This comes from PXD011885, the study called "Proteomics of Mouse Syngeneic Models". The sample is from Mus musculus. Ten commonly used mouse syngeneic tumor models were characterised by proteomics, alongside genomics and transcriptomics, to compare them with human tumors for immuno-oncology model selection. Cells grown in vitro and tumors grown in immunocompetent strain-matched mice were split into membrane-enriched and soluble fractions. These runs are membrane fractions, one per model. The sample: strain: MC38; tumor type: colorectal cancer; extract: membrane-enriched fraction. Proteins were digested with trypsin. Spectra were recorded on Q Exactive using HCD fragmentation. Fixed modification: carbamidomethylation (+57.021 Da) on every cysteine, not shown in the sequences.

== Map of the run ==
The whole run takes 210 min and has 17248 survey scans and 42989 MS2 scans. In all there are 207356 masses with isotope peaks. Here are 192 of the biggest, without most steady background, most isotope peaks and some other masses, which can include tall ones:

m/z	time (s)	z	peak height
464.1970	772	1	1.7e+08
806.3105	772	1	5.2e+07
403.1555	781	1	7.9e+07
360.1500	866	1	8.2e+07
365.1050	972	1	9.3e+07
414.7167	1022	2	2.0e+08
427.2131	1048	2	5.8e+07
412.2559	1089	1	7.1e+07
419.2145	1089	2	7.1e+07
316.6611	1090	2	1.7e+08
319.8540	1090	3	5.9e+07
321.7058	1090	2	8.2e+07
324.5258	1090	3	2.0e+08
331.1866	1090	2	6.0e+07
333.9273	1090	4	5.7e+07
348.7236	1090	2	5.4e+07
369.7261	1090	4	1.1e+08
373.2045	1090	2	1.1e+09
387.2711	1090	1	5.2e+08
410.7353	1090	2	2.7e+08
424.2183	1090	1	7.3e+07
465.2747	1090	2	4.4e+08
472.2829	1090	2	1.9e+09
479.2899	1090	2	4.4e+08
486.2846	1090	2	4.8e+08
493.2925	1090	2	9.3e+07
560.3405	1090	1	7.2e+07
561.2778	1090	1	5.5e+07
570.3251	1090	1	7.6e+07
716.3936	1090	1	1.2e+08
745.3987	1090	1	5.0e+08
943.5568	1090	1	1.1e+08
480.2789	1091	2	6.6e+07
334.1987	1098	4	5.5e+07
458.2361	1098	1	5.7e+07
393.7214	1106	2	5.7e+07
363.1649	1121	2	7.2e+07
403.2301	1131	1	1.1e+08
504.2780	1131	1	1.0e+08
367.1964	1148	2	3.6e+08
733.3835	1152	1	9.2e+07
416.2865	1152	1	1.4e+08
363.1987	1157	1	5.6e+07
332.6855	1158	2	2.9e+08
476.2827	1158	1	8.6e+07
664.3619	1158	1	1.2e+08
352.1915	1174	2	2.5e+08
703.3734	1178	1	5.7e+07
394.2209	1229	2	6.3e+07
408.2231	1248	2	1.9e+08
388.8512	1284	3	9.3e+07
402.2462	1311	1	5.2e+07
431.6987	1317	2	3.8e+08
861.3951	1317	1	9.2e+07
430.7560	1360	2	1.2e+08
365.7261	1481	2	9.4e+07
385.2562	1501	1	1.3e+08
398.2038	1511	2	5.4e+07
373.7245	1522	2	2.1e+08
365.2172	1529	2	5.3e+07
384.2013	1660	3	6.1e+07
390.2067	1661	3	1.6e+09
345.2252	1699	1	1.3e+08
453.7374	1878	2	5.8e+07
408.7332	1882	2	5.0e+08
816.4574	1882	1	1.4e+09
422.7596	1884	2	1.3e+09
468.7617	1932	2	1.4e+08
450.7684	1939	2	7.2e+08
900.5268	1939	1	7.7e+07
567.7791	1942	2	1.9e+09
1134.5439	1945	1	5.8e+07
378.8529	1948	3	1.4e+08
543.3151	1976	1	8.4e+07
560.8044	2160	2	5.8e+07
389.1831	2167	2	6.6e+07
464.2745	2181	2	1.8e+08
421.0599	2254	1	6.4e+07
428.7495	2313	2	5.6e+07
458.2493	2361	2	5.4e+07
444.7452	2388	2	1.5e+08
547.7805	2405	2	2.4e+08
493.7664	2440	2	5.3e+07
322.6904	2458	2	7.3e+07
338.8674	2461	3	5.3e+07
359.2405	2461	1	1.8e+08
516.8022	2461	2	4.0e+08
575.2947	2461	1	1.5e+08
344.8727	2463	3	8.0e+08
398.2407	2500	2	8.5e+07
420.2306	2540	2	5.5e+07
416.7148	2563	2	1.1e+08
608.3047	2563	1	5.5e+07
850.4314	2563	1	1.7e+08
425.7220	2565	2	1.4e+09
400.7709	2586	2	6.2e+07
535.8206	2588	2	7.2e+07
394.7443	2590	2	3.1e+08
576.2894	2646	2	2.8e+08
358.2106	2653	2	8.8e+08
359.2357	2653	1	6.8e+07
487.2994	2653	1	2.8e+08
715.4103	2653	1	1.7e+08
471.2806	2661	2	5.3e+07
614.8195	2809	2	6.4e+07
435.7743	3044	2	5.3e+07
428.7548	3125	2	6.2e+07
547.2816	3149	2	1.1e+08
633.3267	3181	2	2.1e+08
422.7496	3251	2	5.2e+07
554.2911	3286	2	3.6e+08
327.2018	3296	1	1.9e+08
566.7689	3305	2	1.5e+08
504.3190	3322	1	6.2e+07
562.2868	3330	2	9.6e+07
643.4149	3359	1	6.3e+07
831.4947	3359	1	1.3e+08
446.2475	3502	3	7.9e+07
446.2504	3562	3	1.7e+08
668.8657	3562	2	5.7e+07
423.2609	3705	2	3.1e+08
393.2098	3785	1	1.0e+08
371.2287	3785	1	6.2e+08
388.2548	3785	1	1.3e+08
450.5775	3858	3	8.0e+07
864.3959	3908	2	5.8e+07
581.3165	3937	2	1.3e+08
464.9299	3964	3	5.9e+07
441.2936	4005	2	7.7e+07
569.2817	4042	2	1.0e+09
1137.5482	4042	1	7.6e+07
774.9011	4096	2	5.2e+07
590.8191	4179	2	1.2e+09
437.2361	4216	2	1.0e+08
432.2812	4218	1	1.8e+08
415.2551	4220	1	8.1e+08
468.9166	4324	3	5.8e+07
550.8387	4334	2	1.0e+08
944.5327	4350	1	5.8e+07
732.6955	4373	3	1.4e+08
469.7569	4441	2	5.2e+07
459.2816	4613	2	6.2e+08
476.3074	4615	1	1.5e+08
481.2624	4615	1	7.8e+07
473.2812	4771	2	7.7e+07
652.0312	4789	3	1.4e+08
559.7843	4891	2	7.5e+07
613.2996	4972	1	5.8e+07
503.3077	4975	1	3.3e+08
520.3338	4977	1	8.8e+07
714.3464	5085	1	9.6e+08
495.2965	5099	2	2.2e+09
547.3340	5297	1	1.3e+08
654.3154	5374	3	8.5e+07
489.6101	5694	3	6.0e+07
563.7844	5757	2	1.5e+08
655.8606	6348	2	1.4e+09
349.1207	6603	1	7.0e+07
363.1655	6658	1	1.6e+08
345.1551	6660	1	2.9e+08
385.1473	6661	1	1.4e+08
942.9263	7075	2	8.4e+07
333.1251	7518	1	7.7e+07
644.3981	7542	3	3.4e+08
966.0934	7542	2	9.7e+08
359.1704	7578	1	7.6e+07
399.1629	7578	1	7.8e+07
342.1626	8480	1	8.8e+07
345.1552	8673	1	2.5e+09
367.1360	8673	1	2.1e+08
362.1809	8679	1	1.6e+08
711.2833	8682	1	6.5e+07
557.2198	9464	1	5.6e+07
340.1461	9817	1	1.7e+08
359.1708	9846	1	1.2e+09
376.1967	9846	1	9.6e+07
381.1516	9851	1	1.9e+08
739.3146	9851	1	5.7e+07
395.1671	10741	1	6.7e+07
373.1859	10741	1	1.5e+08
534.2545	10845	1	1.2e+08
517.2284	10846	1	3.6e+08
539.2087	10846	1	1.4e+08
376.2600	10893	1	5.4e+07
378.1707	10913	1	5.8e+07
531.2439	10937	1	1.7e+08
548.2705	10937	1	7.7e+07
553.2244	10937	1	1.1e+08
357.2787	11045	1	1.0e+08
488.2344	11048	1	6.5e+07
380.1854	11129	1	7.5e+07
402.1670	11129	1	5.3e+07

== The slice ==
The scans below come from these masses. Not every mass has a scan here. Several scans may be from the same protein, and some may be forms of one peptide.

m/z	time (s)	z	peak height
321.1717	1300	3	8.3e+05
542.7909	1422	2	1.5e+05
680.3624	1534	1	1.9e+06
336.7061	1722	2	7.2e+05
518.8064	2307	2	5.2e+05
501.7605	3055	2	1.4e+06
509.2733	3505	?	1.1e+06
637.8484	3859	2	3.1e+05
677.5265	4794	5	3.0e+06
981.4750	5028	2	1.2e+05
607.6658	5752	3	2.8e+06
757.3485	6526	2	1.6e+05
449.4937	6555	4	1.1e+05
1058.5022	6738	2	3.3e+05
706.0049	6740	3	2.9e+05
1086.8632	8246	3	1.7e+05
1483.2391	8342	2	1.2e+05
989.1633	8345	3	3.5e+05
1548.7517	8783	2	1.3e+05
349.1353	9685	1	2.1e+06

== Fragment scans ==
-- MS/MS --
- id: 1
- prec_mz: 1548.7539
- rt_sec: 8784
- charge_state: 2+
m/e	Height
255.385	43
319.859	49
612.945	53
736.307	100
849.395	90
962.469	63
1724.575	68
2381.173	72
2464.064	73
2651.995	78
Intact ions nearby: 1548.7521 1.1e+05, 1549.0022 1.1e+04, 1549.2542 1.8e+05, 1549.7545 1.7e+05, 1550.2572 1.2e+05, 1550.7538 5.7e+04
Shortlist:
1) TLYDAELSQLQQDVTDTNVILSMDNNR	tentative
Source protein: Keratin, type II cytoskeletal 2 epidermal (Krt2, Q3TTY5) (or a close relative), a common contaminant, if the peptide is right
Labelled peaks: 736.31 -> y6, 849.40 -> y7, 962.47 -> y8

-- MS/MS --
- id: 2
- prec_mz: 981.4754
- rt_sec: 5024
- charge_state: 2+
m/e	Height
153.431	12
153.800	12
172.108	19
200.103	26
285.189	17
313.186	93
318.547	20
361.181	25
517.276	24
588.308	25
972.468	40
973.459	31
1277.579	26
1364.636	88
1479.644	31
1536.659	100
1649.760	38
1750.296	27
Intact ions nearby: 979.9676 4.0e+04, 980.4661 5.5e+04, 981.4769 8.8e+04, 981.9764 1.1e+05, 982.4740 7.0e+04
Shortlist:
1) QALLGDSSSQSWNAGVADR	firm
Source protein: Syntaxin-6 (Stx6, Q9JKK1)
Labelled peaks: 361.18 -> y3, 517.28 -> y5, 588.31 -> y6, 1277.58 -> y12, 1364.64 -> y13, 1479.64 -> y14, 1536.66 -> y15, 1649.76 -> y16, 200.10 -> b2, 313.19 -> b3, 172.11 -> a2, 285.19 -> a3, 972.47 -> precursor-H2O^2

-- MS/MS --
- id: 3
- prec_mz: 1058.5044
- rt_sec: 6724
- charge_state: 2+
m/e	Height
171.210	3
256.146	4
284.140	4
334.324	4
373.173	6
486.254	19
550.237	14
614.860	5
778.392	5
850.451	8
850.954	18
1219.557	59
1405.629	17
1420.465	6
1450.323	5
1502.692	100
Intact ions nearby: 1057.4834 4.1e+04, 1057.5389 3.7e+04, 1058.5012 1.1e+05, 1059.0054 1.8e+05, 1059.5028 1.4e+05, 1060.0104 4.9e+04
Shortlist:
1) GLSDLQPWPEQMAIACGSR	good
Source protein: Dolichyl-phosphate beta-glucosyltransferase (Alg5, Q9DB25)
Labelled peaks: 550.24 -> y5, 1219.56 -> y11, 1405.63 -> y12, 1502.69 -> y13, 373.17 -> b4, 486.25 -> b5, 256.15 -> internal PW-CO, 284.14 -> internal PW

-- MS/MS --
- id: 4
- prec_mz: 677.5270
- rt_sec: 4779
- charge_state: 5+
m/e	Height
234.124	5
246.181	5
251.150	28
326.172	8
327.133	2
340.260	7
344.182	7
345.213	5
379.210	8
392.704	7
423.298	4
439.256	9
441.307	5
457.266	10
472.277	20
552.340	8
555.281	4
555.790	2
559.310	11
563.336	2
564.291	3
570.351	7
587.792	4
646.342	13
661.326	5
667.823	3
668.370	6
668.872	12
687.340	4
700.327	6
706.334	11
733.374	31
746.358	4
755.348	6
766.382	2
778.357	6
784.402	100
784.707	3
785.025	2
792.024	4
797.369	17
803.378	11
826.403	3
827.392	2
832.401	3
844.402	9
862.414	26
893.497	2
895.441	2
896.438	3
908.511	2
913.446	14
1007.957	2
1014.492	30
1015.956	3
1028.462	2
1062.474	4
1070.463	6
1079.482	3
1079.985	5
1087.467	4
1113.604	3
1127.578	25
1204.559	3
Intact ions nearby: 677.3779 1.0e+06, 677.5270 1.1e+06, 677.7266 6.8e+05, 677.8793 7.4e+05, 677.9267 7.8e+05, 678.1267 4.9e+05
Shortlist: not identified

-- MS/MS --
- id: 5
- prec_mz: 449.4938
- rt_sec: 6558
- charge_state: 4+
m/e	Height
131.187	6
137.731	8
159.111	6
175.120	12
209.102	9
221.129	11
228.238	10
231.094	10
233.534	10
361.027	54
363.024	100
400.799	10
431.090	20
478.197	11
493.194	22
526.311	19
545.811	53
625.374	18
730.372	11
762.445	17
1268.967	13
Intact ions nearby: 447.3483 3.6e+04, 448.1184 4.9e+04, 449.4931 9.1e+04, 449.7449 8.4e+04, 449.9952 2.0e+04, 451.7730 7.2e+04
Shortlist:
1) FTEDLVASVAHVLTHR	good
Source protein: MTOR-associated protein MEAK7 (Meak7, Q8K0P3)
Labelled peaks: 175.12 -> y1, 526.31 -> y4, 625.37 -> y5, 762.45 -> y6, 545.81 -> y10^2, 493.19 -> b4, 221.13 -> a2

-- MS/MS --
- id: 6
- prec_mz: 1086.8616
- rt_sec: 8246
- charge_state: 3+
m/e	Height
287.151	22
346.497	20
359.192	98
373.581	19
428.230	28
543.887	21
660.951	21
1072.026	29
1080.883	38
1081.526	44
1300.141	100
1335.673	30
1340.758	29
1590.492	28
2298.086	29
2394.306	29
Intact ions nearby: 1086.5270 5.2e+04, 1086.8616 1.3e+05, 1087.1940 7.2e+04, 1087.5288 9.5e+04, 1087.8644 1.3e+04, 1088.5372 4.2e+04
Shortlist:
1) QWLCAPLCSPSAISDRLDAVEDLMAVPDK isolated at M+1	tentative
Source protein: DNA mismatch repair protein Msh6 (Msh6, P54276), if the peptide is right
Labelled peaks: 359.19 -> y3, 1300.14 -> y24^2, 1335.67 -> y25^2, 428.23 -> b3, 287.15 -> a2

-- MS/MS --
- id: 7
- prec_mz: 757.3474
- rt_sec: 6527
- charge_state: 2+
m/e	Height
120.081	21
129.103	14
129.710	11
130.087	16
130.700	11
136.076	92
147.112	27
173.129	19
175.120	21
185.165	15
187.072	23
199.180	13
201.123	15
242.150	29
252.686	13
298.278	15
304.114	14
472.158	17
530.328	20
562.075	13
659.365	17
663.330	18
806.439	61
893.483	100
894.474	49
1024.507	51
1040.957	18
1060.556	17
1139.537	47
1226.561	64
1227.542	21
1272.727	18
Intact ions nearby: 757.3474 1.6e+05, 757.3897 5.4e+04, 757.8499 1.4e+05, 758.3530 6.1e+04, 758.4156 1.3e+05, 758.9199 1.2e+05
Shortlist:
1) ADTSDMSFEELLR	firm
Source protein: rRNA biogenesis protein RRP36 (Rrp36, A0A3B2WB30)
Labelled peaks: 175.12 -> y1, 530.33 -> y4, 659.37 -> y5, 806.44 -> y6, 893.48 -> y7, 1024.51 -> y8, 1139.54 -> y9, 1226.56 -> y10, 187.07 -> b2, 472.16 -> b5-H2O, 304.11 -> internal DTS, 120.08 -> imm. F

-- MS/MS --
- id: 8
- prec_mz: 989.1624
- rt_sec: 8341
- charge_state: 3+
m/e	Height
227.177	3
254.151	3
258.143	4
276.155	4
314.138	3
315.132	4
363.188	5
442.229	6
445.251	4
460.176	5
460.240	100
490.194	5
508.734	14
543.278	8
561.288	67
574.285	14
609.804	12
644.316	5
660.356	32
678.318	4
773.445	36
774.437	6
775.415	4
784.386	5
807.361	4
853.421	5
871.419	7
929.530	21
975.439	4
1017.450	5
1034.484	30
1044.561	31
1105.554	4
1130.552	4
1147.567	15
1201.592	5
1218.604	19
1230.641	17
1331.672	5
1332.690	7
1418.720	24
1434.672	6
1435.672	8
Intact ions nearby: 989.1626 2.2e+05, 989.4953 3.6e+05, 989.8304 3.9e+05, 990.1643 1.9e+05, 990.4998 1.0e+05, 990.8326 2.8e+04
Shortlist:
1) ILGQEGDASYLASEISTWDGVIVTPSEK	firm
Source protein: Interleukin enhancer-binding factor 2 (Ilf2, Q9CXY6)
Labelled peaks: 276.16 -> y2, 363.19 -> y3, 460.24 -> y4, 561.29 -> y5, 660.36 -> y6, 773.45 -> y7, 929.53 -> y9, 1044.56 -> y10, 1230.64 -> y11, 1331.67 -> y12, 1418.72 -> y13, 227.18 -> b2, 784.39 -> b8, 871.42 -> b9, 1034.48 -> b10, 1147.57 -> b11, 1218.60 -> b12, 1434.67 -> b14, 258.14 -> y2-H2O, 442.23 -> y4-H2O, 543.28 -> y5-H2O, 853.42 -> b9-H2O, 1017.45 -> b10-NH3, 1130.55 -> b11-NH3, 1201.59 -> b12-NH3, 314.14 -> internal PSE, 315.13 -> internal GQE, 490.19 -> internal STWD, 1435.67 -> b14+i

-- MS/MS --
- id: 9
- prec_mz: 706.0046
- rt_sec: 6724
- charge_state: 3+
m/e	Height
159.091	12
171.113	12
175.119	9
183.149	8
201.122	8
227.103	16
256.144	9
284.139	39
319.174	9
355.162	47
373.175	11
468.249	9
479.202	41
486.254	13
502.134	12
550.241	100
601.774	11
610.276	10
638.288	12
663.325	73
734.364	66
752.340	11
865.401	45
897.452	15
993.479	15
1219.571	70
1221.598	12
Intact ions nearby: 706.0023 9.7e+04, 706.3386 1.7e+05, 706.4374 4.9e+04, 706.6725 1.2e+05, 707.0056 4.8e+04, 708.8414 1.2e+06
Same neutral mass as scan 3, at another charge and at about the same time. Recurring here: that scan's b4, b5, y5 and y11.
Shortlist:
1) GLSDLQPWPEQMAIACGSR	firm
Source protein: Dolichyl-phosphate beta-glucosyltransferase (Alg5, Q9DB25)
Labelled peaks: 175.12 -> y1, 319.17 -> y3, 479.20 -> y4, 550.24 -> y5, 663.33 -> y6, 734.36 -> y7, 865.40 -> y8, 993.48 -> y9, 1219.57 -> y11, 610.28 -> y11^2, 171.11 -> b2, 373.18 -> b4, 486.25 -> b5, 897.45 -> b8, 601.77 -> y11-NH3^2, 355.16 -> b4-H2O, 468.25 -> b5-H2O, 201.12 -> internal LS, 227.10 -> internal PE, 256.14 -> internal PW-CO, 284.14 -> internal PW, 159.09 -> imm. W

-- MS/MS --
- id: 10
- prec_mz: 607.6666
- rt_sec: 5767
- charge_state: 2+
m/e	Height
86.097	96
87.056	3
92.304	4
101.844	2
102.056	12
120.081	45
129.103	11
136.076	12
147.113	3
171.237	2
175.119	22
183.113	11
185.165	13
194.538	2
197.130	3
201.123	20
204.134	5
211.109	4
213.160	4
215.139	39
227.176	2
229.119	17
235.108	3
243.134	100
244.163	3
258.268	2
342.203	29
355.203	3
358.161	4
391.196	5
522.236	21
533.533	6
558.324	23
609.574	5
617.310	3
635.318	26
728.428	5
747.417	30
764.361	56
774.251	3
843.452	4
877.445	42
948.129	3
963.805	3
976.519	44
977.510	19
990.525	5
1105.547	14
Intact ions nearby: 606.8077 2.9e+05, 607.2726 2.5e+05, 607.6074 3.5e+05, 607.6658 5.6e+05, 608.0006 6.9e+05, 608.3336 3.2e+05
Shortlist: no reliable match

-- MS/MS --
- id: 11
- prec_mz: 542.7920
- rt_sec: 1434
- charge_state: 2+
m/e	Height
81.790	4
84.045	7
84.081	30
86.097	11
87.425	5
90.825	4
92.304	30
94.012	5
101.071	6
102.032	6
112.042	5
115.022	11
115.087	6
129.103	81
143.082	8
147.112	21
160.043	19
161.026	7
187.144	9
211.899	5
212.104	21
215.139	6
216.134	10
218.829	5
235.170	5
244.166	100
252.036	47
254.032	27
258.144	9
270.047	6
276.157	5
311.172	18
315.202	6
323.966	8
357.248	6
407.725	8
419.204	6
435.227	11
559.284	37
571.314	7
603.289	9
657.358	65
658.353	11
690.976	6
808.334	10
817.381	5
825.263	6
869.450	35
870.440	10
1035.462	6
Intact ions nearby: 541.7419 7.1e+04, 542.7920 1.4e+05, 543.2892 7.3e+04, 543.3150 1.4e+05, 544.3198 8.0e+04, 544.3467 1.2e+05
Shortlist:
1) SKPNVPAESR	speculative
2) KSGRAEPDPK	speculative
Labelled peaks under the best match: 559.28 -> y5, 658.35 -> y6, 869.45 -> y8, 435.23 -> y8^2, 216.13 -> b2, 84.05 -> imm. E-H2O, 84.08 -> imm. K-NH3

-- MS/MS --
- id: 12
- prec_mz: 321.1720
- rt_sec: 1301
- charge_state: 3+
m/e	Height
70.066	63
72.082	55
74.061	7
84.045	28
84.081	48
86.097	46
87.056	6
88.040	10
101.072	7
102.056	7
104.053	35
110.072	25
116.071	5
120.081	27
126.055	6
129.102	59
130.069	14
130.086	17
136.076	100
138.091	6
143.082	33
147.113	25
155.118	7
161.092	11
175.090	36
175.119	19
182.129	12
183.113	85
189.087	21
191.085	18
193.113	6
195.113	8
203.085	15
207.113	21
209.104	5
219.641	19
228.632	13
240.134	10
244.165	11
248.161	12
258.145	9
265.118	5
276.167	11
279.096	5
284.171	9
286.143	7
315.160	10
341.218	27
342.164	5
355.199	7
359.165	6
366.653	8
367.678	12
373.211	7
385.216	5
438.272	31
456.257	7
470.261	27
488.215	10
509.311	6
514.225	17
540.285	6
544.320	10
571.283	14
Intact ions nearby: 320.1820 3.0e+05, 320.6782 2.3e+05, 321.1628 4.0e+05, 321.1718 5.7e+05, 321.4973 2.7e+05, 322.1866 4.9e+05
Shortlist:
1) AYEKPPEK	speculative
Source protein: Interleukin enhancer-binding factor 2 (Ilf2, Q9CXY6), if the peptide is right
Labelled peaks: 147.11 -> y1, 74.06 -> y1^2, 373.21 -> y3, 470.26 -> y4, 129.10 -> y1-H2O, 130.09 -> y1-NH3, 258.15 -> y2-H2O, 130.07 -> y2-NH3^2, 355.20 -> y3-H2O, 571.28 -> b5-H2O, 286.14 -> b5-H2O^2, 207.11 -> a2, 70.07 -> imm. P, 84.05 -> imm. E-H2O, 84.08 -> imm. K-NH3, 102.06 -> imm. E, 136.08 -> imm. Y

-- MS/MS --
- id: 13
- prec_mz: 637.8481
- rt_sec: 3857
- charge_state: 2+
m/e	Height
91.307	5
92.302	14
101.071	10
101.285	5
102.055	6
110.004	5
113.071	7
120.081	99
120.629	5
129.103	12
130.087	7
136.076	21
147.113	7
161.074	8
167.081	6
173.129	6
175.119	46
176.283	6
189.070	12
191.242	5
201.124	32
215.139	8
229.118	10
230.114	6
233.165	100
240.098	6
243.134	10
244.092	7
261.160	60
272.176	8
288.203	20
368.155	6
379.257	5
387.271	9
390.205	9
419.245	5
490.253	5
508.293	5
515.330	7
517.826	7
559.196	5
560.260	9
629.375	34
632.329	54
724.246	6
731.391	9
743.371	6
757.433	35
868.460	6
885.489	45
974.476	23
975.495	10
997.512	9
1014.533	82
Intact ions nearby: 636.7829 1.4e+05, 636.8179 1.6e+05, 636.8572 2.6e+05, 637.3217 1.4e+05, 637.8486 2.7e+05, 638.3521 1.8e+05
Shortlist:
1) FLEQQNQVLR	firm
Source protein: Keratin, type II cytoskeletal 2 epidermal (Krt2, Q3TTY5) (or a close relative), a common contaminant
Labelled peaks: 175.12 -> y1, 288.20 -> y2, 387.27 -> y3, 515.33 -> y4, 629.38 -> y5, 757.43 -> y6, 885.49 -> y7, 1014.53 -> y8, 261.16 -> b2, 390.21 -> b3, 868.46 -> y7-NH3, 997.51 -> y8-NH3, 233.17 -> a2, 215.14 -> internal LE-CO, 243.13 -> internal LE, 101.07 -> imm. Q, 102.06 -> imm. E, 120.08 -> imm. F

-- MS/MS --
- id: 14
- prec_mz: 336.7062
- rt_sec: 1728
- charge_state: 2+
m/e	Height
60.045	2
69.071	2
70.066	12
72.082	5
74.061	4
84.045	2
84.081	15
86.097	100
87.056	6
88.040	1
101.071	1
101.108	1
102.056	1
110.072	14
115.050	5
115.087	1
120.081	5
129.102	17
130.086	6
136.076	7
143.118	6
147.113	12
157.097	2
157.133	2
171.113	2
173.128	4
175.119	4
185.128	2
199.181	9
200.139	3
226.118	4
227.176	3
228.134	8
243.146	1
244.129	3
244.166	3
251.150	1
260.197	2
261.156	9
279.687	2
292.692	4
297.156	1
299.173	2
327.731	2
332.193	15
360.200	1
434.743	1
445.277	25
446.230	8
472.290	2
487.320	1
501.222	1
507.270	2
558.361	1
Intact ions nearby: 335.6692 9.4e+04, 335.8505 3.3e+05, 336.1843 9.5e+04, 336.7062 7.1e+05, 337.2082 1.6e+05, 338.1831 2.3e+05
Shortlist:
1) GGILANK	fair
Labelled peaks: 147.11 -> y1, 261.16 -> y2, 332.19 -> y3, 445.28 -> y4, 558.36 -> y5, 279.69 -> y5^2, 115.05 -> b2, 228.13 -> b3, 129.10 -> y1-H2O, 130.09 -> y1-NH3, 243.15 -> y2-H2O, 244.13 -> y2-NH3, 87.06 -> a2, 200.14 -> a3, 143.12 -> internal GI-CO, 157.13 -> internal LA-CO, 171.11 -> internal GI, 185.13 -> internal LA, 199.18 -> internal IL-CO, 227.18 -> internal IL, 299.17 -> internal LAN, 84.08 -> imm. K-NH3, 86.10 -> imm. L/I, 101.11 -> imm. K

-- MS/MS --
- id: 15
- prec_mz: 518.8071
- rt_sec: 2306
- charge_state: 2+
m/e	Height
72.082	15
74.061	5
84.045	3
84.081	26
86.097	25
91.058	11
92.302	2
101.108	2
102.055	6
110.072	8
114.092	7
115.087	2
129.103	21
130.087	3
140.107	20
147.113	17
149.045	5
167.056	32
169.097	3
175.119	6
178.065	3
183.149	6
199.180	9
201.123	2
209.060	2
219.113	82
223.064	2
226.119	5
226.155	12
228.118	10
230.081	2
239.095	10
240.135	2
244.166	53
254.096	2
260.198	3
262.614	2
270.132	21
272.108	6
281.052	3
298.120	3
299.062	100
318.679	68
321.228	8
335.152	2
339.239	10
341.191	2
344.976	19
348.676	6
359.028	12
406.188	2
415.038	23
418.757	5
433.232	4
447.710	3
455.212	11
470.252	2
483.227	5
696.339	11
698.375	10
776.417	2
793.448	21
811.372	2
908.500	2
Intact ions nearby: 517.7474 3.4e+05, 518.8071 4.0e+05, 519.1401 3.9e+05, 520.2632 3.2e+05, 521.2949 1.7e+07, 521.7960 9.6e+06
Shortlist:
1) KPIPLEDPK	firm
Source protein: Nucleolar complex protein 3 homolog (Noc3l, Q8VI84)
Labelled peaks: 147.11 -> y1, 244.17 -> y2, 698.38 -> y6, 908.50 -> y8, 226.16 -> b2, 339.24 -> b3, 793.45 -> b7, 129.10 -> y1-H2O, 130.09 -> y1-NH3, 321.23 -> b3-H2O, 776.42 -> b7-NH3, 101.11 -> a1, 455.21 -> internal PLED, 84.05 -> imm. E-H2O, 84.08 -> imm. K-NH3, 86.10 -> imm. L/I, 102.06 -> imm. E

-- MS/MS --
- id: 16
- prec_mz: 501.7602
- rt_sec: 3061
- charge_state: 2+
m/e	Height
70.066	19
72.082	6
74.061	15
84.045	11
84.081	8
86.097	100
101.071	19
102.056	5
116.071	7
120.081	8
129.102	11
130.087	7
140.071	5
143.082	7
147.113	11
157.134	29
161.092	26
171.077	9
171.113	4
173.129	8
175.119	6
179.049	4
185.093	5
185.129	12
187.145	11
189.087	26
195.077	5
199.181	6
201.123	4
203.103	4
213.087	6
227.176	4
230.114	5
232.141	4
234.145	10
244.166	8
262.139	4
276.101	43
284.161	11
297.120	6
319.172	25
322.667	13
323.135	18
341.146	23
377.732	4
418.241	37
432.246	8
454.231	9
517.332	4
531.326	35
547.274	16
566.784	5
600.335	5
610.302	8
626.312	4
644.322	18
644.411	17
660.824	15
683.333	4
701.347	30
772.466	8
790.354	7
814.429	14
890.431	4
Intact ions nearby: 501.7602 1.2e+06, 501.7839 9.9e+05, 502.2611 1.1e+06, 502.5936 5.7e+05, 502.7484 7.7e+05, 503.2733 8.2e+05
Shortlist:
1) (ac)-DKAVDGLDK	fair
Source protein: Phosphatase and actin regulator (Phactr2, B1AVP0), if the peptide is right
Labelled peaks: 147.11 -> y1, 262.14 -> y2, 432.25 -> y4, 547.27 -> y5, 129.10 -> y1-H2O, 130.09 -> y1-NH3, 72.08 -> imm. V, 84.08 -> imm. K-NH3, 86.10 -> imm. L/I

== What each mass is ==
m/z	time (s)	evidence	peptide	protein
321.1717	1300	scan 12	AYEKPPEK (only a guess)	Ilf2, if the peptide is right
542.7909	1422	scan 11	SKPNVPAESR (only a guess)	-
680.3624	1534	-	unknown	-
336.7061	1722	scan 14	GGILANK (uncertain)	-
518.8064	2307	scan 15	KPIPLEDPK	Noc3l
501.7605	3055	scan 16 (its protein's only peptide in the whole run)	(ac)-DKAVDGLDK (uncertain)	Phactr2, if the peptide is right (rests on one peptide)
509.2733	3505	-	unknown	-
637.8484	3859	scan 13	FLEQQNQVLR	Krt2 (or a close relative), a contaminant
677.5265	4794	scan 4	unknown	-
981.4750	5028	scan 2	QALLGDSSSQSWNAGVADR	Stx6
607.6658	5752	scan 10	unknown	-
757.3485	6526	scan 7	ADTSDMSFEELLR	Rrp36
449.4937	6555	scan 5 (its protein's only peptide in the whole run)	FTEDLVASVAHVLTHR	Meak7 (rests on one peptide)
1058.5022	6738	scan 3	GLSDLQPWPEQMAIACGSR	Alg5
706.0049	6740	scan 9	GLSDLQPWPEQMAIACGSR	Alg5
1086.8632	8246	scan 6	QWLCAPLCSPSAISDRLDAVEDLMAVPDK isolated at M+1 (uncertain)	Msh6, if the peptide is right
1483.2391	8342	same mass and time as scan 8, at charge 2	ILGQEGDASYLASEISTWDGVIVTPSEK	Ilf2
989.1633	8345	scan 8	ILGQEGDASYLASEISTWDGVIVTPSEK	Ilf2
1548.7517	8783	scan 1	TLYDAELSQLQQDVTDTNVILSMDNNR (uncertain)	Krt2 (or a close relative), a contaminant, if the peptide is right
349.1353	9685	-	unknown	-